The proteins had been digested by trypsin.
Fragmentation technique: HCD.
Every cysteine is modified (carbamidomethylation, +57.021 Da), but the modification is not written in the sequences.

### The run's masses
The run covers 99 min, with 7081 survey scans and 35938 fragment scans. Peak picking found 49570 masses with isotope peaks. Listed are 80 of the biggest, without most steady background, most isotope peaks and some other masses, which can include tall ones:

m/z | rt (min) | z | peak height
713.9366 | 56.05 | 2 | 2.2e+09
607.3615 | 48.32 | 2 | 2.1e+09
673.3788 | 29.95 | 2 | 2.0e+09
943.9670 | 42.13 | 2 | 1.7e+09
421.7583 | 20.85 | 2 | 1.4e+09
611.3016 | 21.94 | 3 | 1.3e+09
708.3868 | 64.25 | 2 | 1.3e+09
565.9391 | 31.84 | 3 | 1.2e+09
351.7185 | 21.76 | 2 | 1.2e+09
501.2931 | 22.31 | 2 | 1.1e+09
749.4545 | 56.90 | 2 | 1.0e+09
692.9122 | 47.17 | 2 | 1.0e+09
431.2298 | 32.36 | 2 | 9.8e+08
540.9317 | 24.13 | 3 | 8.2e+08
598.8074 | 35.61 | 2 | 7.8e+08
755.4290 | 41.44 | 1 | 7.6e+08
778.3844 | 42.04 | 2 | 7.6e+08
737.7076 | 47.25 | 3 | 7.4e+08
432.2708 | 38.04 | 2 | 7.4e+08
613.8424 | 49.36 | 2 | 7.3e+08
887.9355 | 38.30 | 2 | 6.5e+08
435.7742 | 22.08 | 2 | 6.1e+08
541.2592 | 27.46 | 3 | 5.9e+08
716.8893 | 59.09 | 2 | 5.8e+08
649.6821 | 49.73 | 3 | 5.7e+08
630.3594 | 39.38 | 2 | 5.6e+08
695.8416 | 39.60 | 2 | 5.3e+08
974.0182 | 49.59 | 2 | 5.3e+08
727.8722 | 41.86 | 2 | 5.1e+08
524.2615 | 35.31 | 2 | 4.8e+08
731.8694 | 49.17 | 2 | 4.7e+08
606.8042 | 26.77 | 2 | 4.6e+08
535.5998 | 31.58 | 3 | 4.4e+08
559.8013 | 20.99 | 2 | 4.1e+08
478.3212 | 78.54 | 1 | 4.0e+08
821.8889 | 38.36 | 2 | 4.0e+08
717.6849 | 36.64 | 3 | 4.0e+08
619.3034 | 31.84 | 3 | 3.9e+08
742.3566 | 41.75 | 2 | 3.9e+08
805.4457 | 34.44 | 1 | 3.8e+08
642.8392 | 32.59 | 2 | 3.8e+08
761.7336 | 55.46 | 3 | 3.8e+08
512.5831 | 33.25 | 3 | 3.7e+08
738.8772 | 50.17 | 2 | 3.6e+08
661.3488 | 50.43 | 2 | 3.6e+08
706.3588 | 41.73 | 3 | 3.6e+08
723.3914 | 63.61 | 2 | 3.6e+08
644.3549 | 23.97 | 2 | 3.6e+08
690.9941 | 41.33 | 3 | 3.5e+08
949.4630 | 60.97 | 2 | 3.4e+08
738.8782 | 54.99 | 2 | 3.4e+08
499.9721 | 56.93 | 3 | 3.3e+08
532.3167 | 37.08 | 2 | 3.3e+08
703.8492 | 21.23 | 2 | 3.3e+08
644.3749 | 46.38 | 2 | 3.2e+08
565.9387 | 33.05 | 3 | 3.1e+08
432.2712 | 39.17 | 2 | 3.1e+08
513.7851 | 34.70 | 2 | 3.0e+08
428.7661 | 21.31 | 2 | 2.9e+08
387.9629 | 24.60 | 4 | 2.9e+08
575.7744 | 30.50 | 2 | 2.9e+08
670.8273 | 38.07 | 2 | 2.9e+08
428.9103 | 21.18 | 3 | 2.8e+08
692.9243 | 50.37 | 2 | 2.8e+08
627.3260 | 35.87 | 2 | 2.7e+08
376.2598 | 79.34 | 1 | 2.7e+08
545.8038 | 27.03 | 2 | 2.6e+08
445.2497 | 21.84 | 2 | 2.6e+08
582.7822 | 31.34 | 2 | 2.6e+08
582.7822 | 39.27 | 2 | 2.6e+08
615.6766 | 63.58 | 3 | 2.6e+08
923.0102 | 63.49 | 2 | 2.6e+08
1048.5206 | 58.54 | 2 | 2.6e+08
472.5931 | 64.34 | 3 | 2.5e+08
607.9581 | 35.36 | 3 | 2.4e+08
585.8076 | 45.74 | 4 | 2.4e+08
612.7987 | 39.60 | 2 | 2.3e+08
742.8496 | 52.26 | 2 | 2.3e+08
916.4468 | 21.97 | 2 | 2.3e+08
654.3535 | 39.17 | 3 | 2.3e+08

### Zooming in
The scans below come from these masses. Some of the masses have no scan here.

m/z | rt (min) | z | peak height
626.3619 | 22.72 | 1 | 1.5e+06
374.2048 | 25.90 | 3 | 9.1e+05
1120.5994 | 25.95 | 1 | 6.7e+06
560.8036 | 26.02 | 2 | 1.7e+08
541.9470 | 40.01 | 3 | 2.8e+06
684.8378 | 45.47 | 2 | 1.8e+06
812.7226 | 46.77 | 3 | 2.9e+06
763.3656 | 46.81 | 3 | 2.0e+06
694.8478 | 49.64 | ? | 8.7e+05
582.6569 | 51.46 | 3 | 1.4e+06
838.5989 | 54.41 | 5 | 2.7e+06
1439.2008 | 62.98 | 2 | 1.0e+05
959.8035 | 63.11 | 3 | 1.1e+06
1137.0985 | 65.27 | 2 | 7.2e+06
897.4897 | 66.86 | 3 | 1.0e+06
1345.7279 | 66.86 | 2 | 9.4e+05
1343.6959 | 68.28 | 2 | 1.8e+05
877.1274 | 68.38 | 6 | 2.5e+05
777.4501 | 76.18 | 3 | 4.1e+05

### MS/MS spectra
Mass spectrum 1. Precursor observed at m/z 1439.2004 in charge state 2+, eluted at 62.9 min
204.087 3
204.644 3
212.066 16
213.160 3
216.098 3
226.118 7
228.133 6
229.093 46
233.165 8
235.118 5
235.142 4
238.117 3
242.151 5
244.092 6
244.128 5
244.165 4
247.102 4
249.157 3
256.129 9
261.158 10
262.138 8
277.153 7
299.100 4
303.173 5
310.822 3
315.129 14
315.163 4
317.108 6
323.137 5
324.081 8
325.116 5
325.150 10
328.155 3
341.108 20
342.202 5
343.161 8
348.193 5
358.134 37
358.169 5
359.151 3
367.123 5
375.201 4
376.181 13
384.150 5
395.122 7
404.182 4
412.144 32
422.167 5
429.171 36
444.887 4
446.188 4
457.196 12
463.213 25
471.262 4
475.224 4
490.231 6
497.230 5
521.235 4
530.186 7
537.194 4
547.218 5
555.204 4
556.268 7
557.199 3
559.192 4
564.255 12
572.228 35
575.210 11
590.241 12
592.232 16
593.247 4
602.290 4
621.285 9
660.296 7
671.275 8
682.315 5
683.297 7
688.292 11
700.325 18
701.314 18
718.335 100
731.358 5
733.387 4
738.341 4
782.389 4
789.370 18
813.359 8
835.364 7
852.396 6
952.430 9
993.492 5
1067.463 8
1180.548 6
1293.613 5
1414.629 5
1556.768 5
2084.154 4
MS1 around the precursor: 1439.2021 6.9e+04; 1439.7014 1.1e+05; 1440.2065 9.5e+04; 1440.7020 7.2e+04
Fragment matches: 212.066 b2-NH3, 213.160 internal VL, 216.098 internal NE-CO, 226.118 internal APG, 228.133 internal IN, 229.093 b2, 233.165 internal LF-CO, 238.117 internal PGT-H2O, 244.092 internal NE, 244.128 y2-H2O, 249.157 internal YL-CO, 256.129 internal PGT, 261.158 internal LF, 262.138 y2, 277.153 internal YL, 299.100 internal SND-H2O, 315.129 internal NEA, 317.108 internal SND, 341.108 b3-NH3, 342.202 internal LLD, 343.161 internal IND, 348.193 internal AYL, 358.134 b3, 358.169 y3-H2O, 359.151 y3-NH3, 375.201 internal FIN, 376.181 y3, 412.144 b4-NH3, 429.171 b4, 446.188 y4-NH3, 463.213 y4, 490.231 internal FIND, 521.235 internal NDKY, 564.255 y5, 572.228 internal PGTSND, 575.210 b5-NH3, 592.232 b5, 621.285 y6, 688.292 b6-NH3, 700.325 y7-H2O, 701.314 y7-NH3, 718.335 y7, 789.370 y8, 835.364 b7-NH3, 852.396 b7, 952.430 y9, 1067.463 y10, 1180.548 y11, 1293.613 y12
Putative IDs:
1. NNEAYLFINDKYVLLDYAPGTSNDK | very high, 99%

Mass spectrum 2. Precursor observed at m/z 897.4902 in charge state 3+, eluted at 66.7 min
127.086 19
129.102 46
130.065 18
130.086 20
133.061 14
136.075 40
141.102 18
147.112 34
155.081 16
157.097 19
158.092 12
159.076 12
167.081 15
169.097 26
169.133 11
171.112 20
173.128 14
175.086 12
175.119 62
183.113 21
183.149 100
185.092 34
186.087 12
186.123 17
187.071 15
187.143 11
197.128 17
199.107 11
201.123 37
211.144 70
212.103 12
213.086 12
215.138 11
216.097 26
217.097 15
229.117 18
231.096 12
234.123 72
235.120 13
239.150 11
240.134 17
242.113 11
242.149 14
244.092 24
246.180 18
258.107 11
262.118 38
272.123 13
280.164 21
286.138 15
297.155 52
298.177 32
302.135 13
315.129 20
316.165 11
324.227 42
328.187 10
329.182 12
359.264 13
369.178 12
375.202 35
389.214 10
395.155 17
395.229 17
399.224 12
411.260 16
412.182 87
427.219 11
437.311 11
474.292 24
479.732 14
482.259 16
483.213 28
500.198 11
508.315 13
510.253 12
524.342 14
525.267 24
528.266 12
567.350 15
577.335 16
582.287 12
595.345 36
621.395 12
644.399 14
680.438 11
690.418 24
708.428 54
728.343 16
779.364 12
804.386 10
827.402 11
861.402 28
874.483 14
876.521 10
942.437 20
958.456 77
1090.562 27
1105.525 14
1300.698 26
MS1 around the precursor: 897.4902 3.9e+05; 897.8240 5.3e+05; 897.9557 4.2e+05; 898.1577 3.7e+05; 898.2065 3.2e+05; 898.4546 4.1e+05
Fragment matches: 129.102 y1-H2O, 130.086 y1-NH3, 147.112 y1, 157.097 a2, 167.081 b2-H2O, 185.092 b2, 246.180 y2, 272.123 b3, 359.264 y3, 369.178 b4, 474.292 y4, 482.259 b5, 567.350 a6, 577.335 b6-H2O, 595.345 b6, 644.399 y6, 690.418 b7-H2O, 708.428 b7, 874.483 y8, 876.521 b9, 1090.562 y10, 1300.698 y12
Putative IDs:
1. SPSPLLLPAQDAVTPLSETEAVDLVK | very high, 99%

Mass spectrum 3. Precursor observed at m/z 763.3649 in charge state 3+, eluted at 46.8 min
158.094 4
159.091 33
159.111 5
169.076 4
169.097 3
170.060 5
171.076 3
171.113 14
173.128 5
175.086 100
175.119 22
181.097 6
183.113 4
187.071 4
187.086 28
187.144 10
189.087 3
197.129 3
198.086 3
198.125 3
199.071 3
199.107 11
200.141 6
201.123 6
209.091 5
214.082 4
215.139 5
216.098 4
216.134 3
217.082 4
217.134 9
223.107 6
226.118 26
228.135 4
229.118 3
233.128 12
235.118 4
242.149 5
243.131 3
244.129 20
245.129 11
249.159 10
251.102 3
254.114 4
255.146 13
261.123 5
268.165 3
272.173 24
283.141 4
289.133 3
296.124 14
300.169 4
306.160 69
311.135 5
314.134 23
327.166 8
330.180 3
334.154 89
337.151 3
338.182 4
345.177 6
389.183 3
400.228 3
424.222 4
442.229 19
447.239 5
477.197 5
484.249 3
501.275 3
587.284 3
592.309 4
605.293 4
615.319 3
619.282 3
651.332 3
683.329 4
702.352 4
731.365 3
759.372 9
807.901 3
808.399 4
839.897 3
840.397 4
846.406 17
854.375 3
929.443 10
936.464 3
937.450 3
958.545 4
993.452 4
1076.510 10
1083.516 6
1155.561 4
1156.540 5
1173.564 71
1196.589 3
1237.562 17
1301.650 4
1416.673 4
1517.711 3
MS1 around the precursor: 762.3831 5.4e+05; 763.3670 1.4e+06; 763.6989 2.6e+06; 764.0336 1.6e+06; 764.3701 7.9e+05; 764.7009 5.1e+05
Fragment matches: 158.094 y1-NH3, 159.091 W immonium, 175.119 y1, 255.146 y2-NH3, 272.173 y2, 296.124 internal PTD-H2O, 306.160 a2, 314.134 internal PTD, 327.166 internal TQP, 334.154 b2, 345.177 internal TDK, 400.228 y3, 442.229 internal PTDK, 447.239 b3, 477.197 internal YPTD, 484.249 y4-NH3, 501.275 y4, 587.284 y11-CH4SO(2+), 615.319 y5, 619.282 y11(2+), 651.332 y12-CH4SO(2+), 683.329 y12(2+), 702.352 y6, 759.372 y7, 808.399 b6, 839.897 y15(2+), 840.397 y15(2+) iso1, 846.406 y8, 929.443 y9-CH4SO, 993.452 y9, 1076.510 y10-CH4SO, 1173.564 y11-CH4SO, 1237.562 y11, 1301.650 y12-CH4SO
Putative IDs:
1. FWIYPTDKPFM[+15.9949]SGSNTQPR | very high, 99%

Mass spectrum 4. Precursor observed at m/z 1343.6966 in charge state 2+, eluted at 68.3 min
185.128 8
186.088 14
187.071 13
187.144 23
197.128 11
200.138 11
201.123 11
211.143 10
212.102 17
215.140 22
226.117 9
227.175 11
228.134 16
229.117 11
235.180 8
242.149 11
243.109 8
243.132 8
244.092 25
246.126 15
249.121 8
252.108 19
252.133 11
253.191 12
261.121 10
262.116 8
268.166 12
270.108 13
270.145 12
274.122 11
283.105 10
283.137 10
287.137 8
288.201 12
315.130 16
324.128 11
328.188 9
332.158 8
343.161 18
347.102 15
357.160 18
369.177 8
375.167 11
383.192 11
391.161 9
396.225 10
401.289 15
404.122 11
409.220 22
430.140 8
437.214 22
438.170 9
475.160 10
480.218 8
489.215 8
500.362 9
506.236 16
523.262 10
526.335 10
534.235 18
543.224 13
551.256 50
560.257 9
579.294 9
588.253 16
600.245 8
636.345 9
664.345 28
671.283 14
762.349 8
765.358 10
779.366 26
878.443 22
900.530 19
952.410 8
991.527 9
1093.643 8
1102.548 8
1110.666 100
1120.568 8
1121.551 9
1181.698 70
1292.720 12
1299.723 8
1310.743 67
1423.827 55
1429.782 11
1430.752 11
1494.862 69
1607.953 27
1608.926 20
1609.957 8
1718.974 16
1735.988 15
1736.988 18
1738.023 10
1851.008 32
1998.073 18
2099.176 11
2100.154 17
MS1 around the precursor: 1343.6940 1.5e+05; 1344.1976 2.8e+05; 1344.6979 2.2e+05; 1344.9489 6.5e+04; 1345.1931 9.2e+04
Fragment matches: 186.088 b3, 244.092 internal GGE, 268.166 internal PLG, 287.137 a4, 288.201 y2, 315.130 b4, 347.102 internal GEC, 357.160 internal CLT-H2O, 375.167 internal CLT, 391.161 internal FDQ, 396.225 internal PLGQ, 401.289 y3, 404.122 internal GGEC, 475.160 b5, 500.362 y4, 588.253 b6, 671.283 b7-H2O, 900.530 y8, 1093.643 y10-NH3, 1110.666 y10, 1181.698 y11, 1292.720 y12-H2O, 1310.743 y12, 1423.827 y13, 1494.862 y14, 1607.953 y15, 1718.974 y16-NH3, 1735.988 y16, 1736.988 y16 iso1, 1851.008 y17, 1998.073 y18, 2099.176 y19
Putative IDs:
1. AGGECLTFDQLAIEAPLGQNTVLLR | very high, 99%

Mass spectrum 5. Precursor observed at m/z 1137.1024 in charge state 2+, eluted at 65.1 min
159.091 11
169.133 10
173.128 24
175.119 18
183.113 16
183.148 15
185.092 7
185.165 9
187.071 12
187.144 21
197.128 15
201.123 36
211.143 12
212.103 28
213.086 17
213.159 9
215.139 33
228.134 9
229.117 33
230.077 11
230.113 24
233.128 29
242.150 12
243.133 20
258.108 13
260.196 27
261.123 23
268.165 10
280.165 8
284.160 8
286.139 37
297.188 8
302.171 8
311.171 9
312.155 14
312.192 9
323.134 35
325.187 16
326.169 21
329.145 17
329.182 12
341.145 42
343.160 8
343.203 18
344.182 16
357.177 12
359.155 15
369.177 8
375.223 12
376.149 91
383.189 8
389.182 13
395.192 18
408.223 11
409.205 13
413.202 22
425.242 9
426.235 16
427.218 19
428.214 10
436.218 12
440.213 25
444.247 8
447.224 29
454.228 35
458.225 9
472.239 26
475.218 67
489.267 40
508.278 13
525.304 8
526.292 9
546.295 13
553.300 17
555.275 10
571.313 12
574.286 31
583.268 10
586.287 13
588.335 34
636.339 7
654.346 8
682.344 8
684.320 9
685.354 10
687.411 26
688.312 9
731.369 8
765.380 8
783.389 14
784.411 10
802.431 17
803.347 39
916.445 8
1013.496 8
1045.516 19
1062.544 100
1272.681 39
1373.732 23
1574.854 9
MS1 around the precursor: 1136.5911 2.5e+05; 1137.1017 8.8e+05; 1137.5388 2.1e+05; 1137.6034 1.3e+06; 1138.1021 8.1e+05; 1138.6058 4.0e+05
Fragment matches: 201.123 a2, 212.103 internal GAT-H2O, 229.117 b2, 230.113 internal GAT, 258.108 internal EGA, 260.196 y2, 284.160 internal TVT-H2O, 286.139 b3, 302.171 internal TVT, 312.192 internal TPI, 326.169 internal TLE-H2O, 329.145 internal VND, 329.182 a4, 343.160 internal NDL, 344.182 internal TLE, 357.177 b4, 359.155 internal EGAT, 375.223 y3, 376.149 internal PYD, 428.214 internal DVVN, 440.213 b5-H2O, 458.225 b5, 472.239 y4-NH3, 475.218 internal PYDV, 489.267 y4, 553.300 b6-H2O, 571.313 b6, 574.286 internal PYDVV, 586.287 internal PIPYD, 588.335 y5, 682.344 b7-H2O, 685.354 internal PIPYDV, 687.411 y6, 783.389 b8-H2O, 802.431 y7, 1045.516 y9-NH3, 1062.544 y9, 1272.681 y11, 1373.732 y12
Putative IDs:
1. VEGATLETVTPIPYDVVNDLK | very high, 99%

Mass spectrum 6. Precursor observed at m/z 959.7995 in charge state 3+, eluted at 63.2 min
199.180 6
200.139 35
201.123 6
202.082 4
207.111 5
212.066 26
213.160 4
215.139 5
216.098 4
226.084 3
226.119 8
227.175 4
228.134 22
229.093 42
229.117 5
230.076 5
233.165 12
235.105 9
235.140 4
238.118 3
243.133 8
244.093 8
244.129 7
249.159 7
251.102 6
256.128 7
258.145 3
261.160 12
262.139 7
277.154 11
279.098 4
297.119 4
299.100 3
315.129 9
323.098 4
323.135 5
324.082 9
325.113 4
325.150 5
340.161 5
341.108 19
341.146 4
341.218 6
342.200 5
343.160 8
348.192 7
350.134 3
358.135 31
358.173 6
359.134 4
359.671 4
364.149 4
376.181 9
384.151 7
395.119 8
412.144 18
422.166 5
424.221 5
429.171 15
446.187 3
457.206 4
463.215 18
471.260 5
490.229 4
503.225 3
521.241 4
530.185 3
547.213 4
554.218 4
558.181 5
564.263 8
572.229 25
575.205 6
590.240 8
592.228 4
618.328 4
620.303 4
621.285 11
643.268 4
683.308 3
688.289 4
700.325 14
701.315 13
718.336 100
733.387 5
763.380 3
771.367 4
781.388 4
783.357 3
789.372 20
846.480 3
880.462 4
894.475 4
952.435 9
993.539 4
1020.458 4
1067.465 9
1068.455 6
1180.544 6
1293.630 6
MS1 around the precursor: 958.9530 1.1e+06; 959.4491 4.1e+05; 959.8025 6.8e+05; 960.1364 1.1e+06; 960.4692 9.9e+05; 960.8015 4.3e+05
The same neutral mass as scan 1, in a different charge state and at about the same time. The peaks in common include scan 1's y5, y6, y7, y8, y9, y10, y11 and y12.
Fragment matches: 199.180 internal LL-CO, 200.139 internal IN-CO, 201.123 internal LD-CO, 202.082 internal SN, 207.111 internal AY-CO, 212.066 b2-NH3, 213.160 internal VL, 216.098 internal NE-CO, 226.084 internal NE-H2O, 226.119 internal APG, 227.175 internal LL, 228.134 internal IN, 229.093 b2, 229.117 internal LD, 230.076 internal ND, 233.165 internal LF-CO, 235.105 internal AY, 238.118 internal PGT-H2O, 244.093 internal NE, 244.129 y2-H2O, 249.159 internal YL-CO, 251.102 internal DY-CO, 256.128 internal PGT, 261.160 internal LF, 262.139 y2, 277.154 internal YL, 279.098 internal DY, 297.119 internal NEA-H2O, 315.129 internal NEA, 341.108 b3-NH3, 342.200 internal LLD, 343.160 internal IND, 348.192 internal AYL, 350.134 internal DYA, 358.135 b3, 358.173 y3-H2O, 359.671 y7(2+), 364.149 internal EAY, 376.181 y3, 412.144 b4-NH3, 424.221 internal YLF, 429.171 b4, 446.187 y4-NH3, 457.206 internal PGTSN, 463.215 y4, 490.229 internal FIND, 564.263 y5, 572.229 internal PGTSND, 575.205 b5-NH3, 621.285 y6, 688.289 b6-NH3, 700.325 y7-H2O, 701.315 y7-NH3, 718.336 y7, 771.367 y8-H2O, 789.372 y8, 952.435 y9, 1067.465 y10, 1180.544 y11, 1293.630 y12
Putative IDs:
1. NNEAYLFINDKYVLLDYAPGTSNDK | very high, 99%

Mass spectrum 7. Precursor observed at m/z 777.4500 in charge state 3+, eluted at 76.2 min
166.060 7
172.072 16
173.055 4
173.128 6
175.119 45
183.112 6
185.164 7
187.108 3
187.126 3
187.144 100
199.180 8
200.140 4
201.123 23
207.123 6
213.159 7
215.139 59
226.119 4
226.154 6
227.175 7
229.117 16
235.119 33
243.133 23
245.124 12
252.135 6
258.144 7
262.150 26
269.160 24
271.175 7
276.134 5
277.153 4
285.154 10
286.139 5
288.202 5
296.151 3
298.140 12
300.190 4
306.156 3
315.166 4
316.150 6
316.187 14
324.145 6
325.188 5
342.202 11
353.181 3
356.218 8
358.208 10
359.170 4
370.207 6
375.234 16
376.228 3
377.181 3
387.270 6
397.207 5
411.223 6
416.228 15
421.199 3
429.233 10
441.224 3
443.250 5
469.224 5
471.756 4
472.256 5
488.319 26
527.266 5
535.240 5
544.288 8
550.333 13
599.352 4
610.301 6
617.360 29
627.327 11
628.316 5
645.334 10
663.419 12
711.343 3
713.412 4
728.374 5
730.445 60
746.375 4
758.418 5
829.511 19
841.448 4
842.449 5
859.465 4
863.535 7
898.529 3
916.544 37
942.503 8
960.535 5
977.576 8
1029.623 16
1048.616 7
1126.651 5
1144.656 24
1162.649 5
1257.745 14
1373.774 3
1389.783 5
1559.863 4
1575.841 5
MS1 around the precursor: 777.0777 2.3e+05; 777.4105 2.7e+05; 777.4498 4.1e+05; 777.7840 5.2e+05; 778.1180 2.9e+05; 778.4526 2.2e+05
Fragment matches: no ion series assigned
Putative IDs: not identified

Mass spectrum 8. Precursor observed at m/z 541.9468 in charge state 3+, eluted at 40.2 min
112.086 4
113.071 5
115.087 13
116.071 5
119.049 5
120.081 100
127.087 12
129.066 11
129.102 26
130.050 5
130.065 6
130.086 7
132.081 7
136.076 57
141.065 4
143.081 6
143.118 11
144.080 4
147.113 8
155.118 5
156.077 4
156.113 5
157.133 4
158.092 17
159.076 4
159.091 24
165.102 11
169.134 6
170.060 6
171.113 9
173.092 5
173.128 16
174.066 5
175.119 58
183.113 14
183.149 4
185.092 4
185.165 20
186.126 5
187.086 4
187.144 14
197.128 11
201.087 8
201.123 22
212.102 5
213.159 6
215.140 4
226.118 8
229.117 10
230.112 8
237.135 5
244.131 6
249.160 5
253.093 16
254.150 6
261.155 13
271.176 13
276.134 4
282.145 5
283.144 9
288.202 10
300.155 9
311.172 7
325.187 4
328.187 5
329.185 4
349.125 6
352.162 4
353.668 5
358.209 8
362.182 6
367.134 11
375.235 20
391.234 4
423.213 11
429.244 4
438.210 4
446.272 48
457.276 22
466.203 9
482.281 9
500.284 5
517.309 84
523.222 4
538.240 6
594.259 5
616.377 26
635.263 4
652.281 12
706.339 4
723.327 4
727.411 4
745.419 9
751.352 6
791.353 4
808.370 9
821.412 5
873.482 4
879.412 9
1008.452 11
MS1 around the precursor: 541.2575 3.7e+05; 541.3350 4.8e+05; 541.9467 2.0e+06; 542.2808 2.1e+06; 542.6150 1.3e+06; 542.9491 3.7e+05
Fragment matches: 112.086 R-NH3 immonium, 158.092 y1-NH3, 159.091 W immonium, 175.119 y1, 212.102 internal AAS-H2O, 230.112 internal AAS, 271.176 y2-NH3, 282.145 internal AEV-H2O, 288.202 y2, 300.155 internal AEV, 352.162 internal VHD, 358.209 y3-NH3, 367.134 internal HDN, 375.235 y3, 423.213 b3, 429.244 y4-NH3, 446.272 y4, 466.203 internal VHDN, 500.284 y5-NH3, 517.309 y5, 538.240 b4, 616.377 y6, 652.281 b5, 727.411 y7-H2O, 745.419 y7, 751.352 b6, 791.353 b7-NH3, 808.370 b7, 873.482 y9, 879.412 b8, 1008.452 b9
Putative IDs:
1. WVHDNVGAEVAASLR | very high, 99%

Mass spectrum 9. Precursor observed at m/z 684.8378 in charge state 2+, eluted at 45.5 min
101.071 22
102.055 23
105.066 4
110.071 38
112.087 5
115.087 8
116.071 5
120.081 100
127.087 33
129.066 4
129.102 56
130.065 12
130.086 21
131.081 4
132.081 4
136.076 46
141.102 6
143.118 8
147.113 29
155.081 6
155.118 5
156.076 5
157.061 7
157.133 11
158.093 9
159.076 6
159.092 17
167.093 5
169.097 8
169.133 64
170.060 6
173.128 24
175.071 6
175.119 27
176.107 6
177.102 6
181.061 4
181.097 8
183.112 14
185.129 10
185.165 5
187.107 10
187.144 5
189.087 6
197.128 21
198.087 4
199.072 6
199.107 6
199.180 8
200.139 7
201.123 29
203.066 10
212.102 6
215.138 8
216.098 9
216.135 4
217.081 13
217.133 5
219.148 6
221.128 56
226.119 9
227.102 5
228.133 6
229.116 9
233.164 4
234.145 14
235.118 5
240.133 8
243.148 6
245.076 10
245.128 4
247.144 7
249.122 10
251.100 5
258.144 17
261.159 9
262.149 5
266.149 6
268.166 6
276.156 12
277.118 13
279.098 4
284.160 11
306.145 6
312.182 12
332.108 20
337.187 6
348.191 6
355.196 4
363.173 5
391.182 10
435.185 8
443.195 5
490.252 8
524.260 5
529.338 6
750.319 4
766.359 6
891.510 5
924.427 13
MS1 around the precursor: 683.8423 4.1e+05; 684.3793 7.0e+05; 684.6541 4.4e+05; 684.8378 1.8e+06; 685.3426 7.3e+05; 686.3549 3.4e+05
Fragment matches: 102.055 E immonium, 120.081 F immonium, 129.102 y1-H2O, 130.086 y1-NH3, 147.113 y1, 221.128 a2, 249.122 b2, 258.144 y2-H2O, 266.149 internal PVS-H2O, 276.156 y2, 284.160 internal PVS, 306.145 internal SAF, 355.196 internal PVSA, 391.182 y3, 435.185 internal SAFE, 490.252 y4, 766.359 y6, 924.427 y8
Putative IDs:
1. TFPVSAFEVDEK | very high, 99%

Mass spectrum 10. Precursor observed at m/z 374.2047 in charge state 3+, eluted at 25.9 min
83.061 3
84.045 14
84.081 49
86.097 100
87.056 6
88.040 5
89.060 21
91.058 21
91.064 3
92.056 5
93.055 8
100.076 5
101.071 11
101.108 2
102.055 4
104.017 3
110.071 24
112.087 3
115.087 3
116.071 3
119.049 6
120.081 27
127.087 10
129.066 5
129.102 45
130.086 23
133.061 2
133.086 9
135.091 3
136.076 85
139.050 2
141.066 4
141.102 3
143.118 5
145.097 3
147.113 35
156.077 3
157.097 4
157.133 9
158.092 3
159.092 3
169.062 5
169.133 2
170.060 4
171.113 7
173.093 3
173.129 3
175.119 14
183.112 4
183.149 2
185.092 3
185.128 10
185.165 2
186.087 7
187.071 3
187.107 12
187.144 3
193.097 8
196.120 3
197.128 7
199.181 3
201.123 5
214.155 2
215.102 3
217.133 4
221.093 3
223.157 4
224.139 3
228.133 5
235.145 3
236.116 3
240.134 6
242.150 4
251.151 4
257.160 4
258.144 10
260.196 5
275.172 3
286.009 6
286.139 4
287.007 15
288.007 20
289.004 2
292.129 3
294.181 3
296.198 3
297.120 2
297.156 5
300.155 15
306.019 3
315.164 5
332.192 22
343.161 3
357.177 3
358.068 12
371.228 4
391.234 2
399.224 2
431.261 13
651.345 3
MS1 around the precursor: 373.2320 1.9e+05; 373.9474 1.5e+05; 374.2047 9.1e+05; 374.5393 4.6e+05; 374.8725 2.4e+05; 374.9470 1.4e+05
Fragment matches: 84.045 Q-NH3 immonium, 84.081 K-NH3 immonium, 86.097 L/I immonium, 88.040 D immonium, 101.071 Q immonium, 101.108 K immonium, 129.102 y1-H2O, 130.086 y1-NH3, 136.076 Y immonium, 147.113 y1, 157.133 a2, 185.128 b2, 228.133 internal VAG, 257.160 y2-H2O, 258.144 y2-NH3, 275.172 y2, 286.139 internal ADV, 292.129 internal AGY, 300.155 b3, 315.164 y3-NH3, 332.192 y3, 343.161 internal DVAG, 357.177 internal ADVA, 371.228 a4, 399.224 b4, 431.261 y4, 651.345 y6
Putative IDs:
1. LADVAGYVGQK | very high, 99%

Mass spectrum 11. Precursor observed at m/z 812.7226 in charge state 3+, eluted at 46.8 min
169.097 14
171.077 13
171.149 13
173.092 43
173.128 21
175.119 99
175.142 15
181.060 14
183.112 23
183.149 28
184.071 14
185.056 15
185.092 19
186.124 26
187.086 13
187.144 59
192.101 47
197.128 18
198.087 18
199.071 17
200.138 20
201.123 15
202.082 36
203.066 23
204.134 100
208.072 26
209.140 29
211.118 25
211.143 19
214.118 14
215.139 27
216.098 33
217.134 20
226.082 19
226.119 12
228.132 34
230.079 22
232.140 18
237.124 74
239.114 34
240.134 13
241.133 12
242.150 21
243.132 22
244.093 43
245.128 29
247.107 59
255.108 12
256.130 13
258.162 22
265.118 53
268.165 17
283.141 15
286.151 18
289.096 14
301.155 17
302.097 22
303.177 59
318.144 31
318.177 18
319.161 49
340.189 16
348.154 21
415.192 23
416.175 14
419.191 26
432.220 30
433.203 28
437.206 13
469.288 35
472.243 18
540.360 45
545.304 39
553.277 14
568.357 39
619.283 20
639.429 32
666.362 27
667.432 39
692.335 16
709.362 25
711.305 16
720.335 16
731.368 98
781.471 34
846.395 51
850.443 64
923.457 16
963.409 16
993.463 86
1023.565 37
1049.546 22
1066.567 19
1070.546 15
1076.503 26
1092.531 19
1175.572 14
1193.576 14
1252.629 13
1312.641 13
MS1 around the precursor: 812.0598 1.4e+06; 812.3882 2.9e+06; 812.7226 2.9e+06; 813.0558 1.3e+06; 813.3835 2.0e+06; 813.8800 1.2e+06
Fragment matches: 173.092 b2, 186.124 y2-H2O, 204.134 y2, 301.155 y3-H2O, 318.144 b3-H2O, 319.161 y3, 415.192 y4-H2O, 416.175 y4-NH3, 419.191 b4-H2O, 433.203 y4, 437.206 b4, 619.283 y5, 720.335 y6, 963.409 y8, 993.463 b18-NH3(2+), 1076.503 y9, 1175.572 y10, 1312.641 y11
Putative IDs:
1. ATYTLNSDGTVHVLNETWNDGK isolated at M+1 | very high, 99%

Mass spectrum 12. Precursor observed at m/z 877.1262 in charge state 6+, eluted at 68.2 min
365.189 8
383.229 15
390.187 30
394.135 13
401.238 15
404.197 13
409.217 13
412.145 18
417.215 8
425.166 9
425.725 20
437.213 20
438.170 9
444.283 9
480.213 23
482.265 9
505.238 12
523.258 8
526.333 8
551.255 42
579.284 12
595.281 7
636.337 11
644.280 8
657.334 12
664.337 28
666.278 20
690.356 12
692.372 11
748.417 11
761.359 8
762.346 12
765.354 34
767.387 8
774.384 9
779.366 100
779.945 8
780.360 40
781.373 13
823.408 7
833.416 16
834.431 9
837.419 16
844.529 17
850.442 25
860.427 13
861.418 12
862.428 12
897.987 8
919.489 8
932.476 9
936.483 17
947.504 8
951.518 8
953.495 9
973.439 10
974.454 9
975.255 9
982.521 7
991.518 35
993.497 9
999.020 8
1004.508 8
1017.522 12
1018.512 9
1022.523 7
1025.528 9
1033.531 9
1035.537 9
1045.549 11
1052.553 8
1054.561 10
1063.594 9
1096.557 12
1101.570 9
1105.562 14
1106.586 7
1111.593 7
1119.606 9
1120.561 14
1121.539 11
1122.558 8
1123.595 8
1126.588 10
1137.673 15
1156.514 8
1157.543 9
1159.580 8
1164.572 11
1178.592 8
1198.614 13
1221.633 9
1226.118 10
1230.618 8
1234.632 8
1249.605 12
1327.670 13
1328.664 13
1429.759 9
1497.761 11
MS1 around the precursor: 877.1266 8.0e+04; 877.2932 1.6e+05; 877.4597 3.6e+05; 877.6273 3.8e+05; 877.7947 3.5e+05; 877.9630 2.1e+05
Fragment matches: no ion series assigned
Putative IDs: unknown

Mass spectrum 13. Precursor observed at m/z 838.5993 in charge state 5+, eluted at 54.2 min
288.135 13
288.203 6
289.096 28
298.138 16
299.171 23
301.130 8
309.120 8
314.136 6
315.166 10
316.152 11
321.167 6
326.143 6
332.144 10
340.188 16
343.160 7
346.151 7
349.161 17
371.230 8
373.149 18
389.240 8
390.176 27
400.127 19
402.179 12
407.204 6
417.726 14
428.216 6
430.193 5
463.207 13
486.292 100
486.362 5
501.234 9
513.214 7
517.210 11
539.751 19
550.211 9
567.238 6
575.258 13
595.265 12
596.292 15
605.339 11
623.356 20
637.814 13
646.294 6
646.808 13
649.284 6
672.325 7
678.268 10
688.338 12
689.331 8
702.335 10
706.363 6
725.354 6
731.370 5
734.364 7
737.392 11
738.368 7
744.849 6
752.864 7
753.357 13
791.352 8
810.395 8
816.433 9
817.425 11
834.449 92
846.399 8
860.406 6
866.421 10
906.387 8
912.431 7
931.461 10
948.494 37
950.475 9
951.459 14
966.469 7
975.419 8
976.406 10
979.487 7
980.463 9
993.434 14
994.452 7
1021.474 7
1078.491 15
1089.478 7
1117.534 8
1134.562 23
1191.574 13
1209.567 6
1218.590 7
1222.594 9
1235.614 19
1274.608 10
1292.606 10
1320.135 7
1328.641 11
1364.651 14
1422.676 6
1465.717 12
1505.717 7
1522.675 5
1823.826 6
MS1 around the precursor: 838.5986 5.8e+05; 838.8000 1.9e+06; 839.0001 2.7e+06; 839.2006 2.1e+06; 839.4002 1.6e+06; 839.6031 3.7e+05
Fragment matches: 288.135 internal TW, 289.096 internal QC, 298.138 internal LDS-H2O, 299.171 internal INA, 301.130 internal WN, 314.136 internal TET-H2O, 315.166 internal SIN, 316.152 internal LDS, 332.144 internal TET, 340.188 internal LEP, 349.161 internal PNH, 371.230 y3-H2O, 373.149 b3-NH3, 389.240 y3, 390.176 b3, 402.179 internal CQL, 417.726 y7(2+), 428.216 internal NALE, 430.193 internal DSIN, 463.207 internal NPNH, 486.292 y4, 517.210 internal CQLD, 550.211 b4, 575.258 internal PNHPE, 605.339 y5-H2O, 623.356 y5, 678.268 b5, 688.338 internal PNHPEL, 734.364 internal PDHRVE, 737.392 y6, 791.352 b6, 816.433 y7-H2O, 817.425 y7-NH3, 834.449 y7, 906.387 b7, 931.461 y8-NH3, 948.494 y8, 1089.478 b9-NH3, 1117.534 y9-NH3, 1134.562 y9, 1218.590 y10-NH3, 1222.594 y21(2+), 1235.614 y10, 1320.135 y23-NH3(2+), 1328.641 y23(2+), 1364.651 y11, 1465.717 y12
Putative IDs:
1. FNQCQLDSINALEPDHRVESEAGLTETWNPNHPELK | high, 90%

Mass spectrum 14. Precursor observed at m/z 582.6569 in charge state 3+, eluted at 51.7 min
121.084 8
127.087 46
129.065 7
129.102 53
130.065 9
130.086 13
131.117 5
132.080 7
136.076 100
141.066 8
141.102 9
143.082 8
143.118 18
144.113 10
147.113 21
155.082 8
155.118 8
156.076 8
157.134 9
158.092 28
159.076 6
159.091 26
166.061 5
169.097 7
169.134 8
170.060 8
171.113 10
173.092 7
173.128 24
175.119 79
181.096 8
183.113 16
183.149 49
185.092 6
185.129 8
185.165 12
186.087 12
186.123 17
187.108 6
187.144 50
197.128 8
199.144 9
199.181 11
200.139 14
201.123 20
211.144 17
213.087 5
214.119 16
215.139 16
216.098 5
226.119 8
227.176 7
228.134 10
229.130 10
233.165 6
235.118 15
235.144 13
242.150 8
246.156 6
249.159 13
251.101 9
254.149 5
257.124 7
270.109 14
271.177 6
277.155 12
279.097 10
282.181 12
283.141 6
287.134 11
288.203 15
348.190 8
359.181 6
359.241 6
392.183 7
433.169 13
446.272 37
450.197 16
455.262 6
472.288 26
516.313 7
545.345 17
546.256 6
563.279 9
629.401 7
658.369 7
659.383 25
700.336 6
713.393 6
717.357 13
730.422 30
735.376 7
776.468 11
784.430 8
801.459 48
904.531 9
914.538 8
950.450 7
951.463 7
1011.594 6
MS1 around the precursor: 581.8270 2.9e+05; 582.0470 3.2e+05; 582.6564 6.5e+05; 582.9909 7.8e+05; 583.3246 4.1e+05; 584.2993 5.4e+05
Fragment matches: 136.076 Y immonium, 144.113 a1, 158.092 y1-NH3, 175.119 y1, 229.130 y2-NH3, 246.156 y2, 257.124 internal AAN, 270.109 b2-NH3, 282.181 internal PIA, 287.134 b2, 348.190 internal YLA, 359.181 b6-H2O(2+), 359.241 y3, 392.183 internal DYL, 433.169 b3-NH3, 446.272 y4, 450.197 b3, 545.345 y5, 546.256 b4-NH3, 563.279 b4, 659.383 y6, 713.393 y7-NH3, 717.357 b6-H2O, 730.422 y7, 735.376 b6, 784.430 y8-NH3, 801.459 y8, 914.538 y9, 1011.594 y10
Putative IDs:
1. [+43.0058]-KDYLATPIAANVSLAR | low, 60%
2. K[+43.0058]DYLATPIAANVSLAR | very low, 30%
Too few site-determining ions to place the modification firmly.

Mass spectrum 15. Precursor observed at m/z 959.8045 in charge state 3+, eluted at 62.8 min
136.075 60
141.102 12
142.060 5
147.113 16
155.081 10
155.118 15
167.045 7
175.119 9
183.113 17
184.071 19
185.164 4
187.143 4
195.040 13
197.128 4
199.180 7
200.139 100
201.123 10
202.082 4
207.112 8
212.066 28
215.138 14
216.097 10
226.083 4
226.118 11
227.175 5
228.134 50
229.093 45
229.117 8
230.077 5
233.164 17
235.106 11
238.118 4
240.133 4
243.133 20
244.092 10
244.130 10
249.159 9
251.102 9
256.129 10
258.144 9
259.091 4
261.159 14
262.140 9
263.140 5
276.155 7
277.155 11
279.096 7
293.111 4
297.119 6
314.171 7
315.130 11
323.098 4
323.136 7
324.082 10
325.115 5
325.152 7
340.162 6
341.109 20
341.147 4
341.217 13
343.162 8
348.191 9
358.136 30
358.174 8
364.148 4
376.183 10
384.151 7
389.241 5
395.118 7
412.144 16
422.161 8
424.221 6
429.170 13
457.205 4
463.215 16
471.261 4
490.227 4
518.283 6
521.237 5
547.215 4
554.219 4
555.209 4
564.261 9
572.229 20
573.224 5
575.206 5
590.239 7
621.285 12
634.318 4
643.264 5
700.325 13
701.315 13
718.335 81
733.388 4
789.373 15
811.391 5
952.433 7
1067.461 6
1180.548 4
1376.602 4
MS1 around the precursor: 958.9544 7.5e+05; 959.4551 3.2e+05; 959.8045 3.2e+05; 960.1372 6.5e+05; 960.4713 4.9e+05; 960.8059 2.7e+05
The same neutral mass as scan 1, at another charge and at about the same time. Recurring here: scan 1's y4, y5, y6, y7, y8, y9, y10 and y11.
Fragment matches: 136.075 Y immonium, 147.113 y1, 212.066 b2-NH3, 226.118 internal APG, 229.093 b2, 238.118 internal PGT-H2O, 244.130 y2-H2O, 256.129 internal PGT, 262.140 y2, 297.119 internal NEA-H2O, 315.130 internal NEA, 341.109 b3-NH3, 343.162 internal IND, 348.191 internal AYL, 358.136 b3, 358.174 y3-H2O, 364.148 internal EAY, 376.183 y3, 412.144 b4-NH3, 424.221 internal YLF, 429.170 b4, 457.205 internal PGTSN, 463.215 y4, 490.227 internal FIND, 521.237 internal NDKY, 564.261 y5, 572.229 internal PGTSND, 575.206 b5-NH3, 621.285 y6, 700.325 y7-H2O, 701.315 y7-NH3, 718.335 y7, 789.373 y8, 952.433 y9, 1067.461 y10, 1180.548 y11
Putative IDs:
1. NNEAYLFINDKYVLLDYAPGTSNDK | very high, 99%

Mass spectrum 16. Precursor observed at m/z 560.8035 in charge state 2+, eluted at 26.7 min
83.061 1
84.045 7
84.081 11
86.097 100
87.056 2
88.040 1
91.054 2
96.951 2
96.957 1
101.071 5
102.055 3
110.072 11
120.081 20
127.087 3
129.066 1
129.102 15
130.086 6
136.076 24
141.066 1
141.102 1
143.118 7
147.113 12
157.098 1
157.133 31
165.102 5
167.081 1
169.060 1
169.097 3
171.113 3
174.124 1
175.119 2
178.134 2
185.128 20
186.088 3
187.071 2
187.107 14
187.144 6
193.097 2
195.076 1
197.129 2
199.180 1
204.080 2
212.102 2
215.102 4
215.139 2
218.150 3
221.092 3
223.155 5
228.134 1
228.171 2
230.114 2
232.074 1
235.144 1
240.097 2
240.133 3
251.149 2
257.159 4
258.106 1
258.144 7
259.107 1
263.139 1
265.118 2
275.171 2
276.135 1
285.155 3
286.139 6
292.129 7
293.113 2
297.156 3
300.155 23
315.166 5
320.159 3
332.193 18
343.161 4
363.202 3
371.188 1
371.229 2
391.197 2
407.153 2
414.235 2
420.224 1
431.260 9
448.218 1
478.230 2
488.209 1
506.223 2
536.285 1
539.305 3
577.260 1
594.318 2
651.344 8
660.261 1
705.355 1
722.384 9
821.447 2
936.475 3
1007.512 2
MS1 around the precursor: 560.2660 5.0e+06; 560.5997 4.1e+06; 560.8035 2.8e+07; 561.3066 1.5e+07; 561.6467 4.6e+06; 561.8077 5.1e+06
The same neutral mass as scan 10, in a different charge state. Recurring here: that scan's b2, b3, y1, y2, y3, y4 and y6.
Fragment matches: 84.045 Q-NH3 immonium, 84.081 K-NH3 immonium, 86.097 L/I immonium, 88.040 D immonium, 101.071 Q immonium, 129.066 internal AG, 129.102 y1-H2O, 130.086 y1-NH3, 136.076 Y immonium, 143.118 internal VA-CO, 147.113 y1, 157.098 internal VG, 157.133 a2, 171.113 internal VA, 185.128 b2, 186.088 internal GQ, 187.071 internal AD, 187.107 internal DV-CO, 193.097 internal GY-CO, 215.102 internal DV, 221.092 internal GY, 228.134 internal VAG, 235.144 internal YV-CO, 257.159 y2-H2O, 258.144 y2-NH3, 263.139 internal YV, 275.171 y2, 285.155 internal VGQ, 286.139 internal ADV, 292.129 internal AGY, 300.155 b3, 315.166 y3-NH3, 320.159 internal GYV, 332.193 y3, 343.161 internal DVAG, 391.197 internal VAGY, 414.235 y4-NH3, 431.260 y4, 448.218 internal YVGQ, 594.318 y5, 651.344 y6, 705.355 y7-NH3, 722.384 y7, 821.447 y8, 936.475 y9, 1007.512 y10
Putative IDs:
1. LADVAGYVGQK | very high, 99%

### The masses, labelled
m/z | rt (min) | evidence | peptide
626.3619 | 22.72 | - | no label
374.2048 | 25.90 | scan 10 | LADVAGYVGQK
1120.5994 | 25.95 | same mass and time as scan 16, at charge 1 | LADVAGYVGQK
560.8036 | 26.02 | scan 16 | LADVAGYVGQK
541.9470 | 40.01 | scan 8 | WVHDNVGAEVAASLR
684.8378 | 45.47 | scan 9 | TFPVSAFEVDEK
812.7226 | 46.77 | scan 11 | ATYTLNSDGTVHVLNETWNDGK isolated at M+1
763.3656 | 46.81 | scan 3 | FWIYPTDKPFM[+15.9949]SGSNTQPR
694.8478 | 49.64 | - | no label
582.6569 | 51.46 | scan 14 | [+43.0058]-KDYLATPIAANVSLAR (site uncertain)
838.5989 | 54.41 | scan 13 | FNQCQLDSINALEPDHRVESEAGLTETWNPNHPELK
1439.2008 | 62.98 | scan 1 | NNEAYLFINDKYVLLDYAPGTSNDK
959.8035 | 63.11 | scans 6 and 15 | NNEAYLFINDKYVLLDYAPGTSNDK
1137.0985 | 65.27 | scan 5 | VEGATLETVTPIPYDVVNDLK
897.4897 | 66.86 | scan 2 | SPSPLLLPAQDAVTPLSETEAVDLVK
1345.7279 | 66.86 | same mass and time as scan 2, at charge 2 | SPSPLLLPAQDAVTPLSETEAVDLVK
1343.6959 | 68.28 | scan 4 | AGGECLTFDQLAIEAPLGQNTVLLR
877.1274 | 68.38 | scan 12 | no label
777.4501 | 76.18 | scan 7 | no label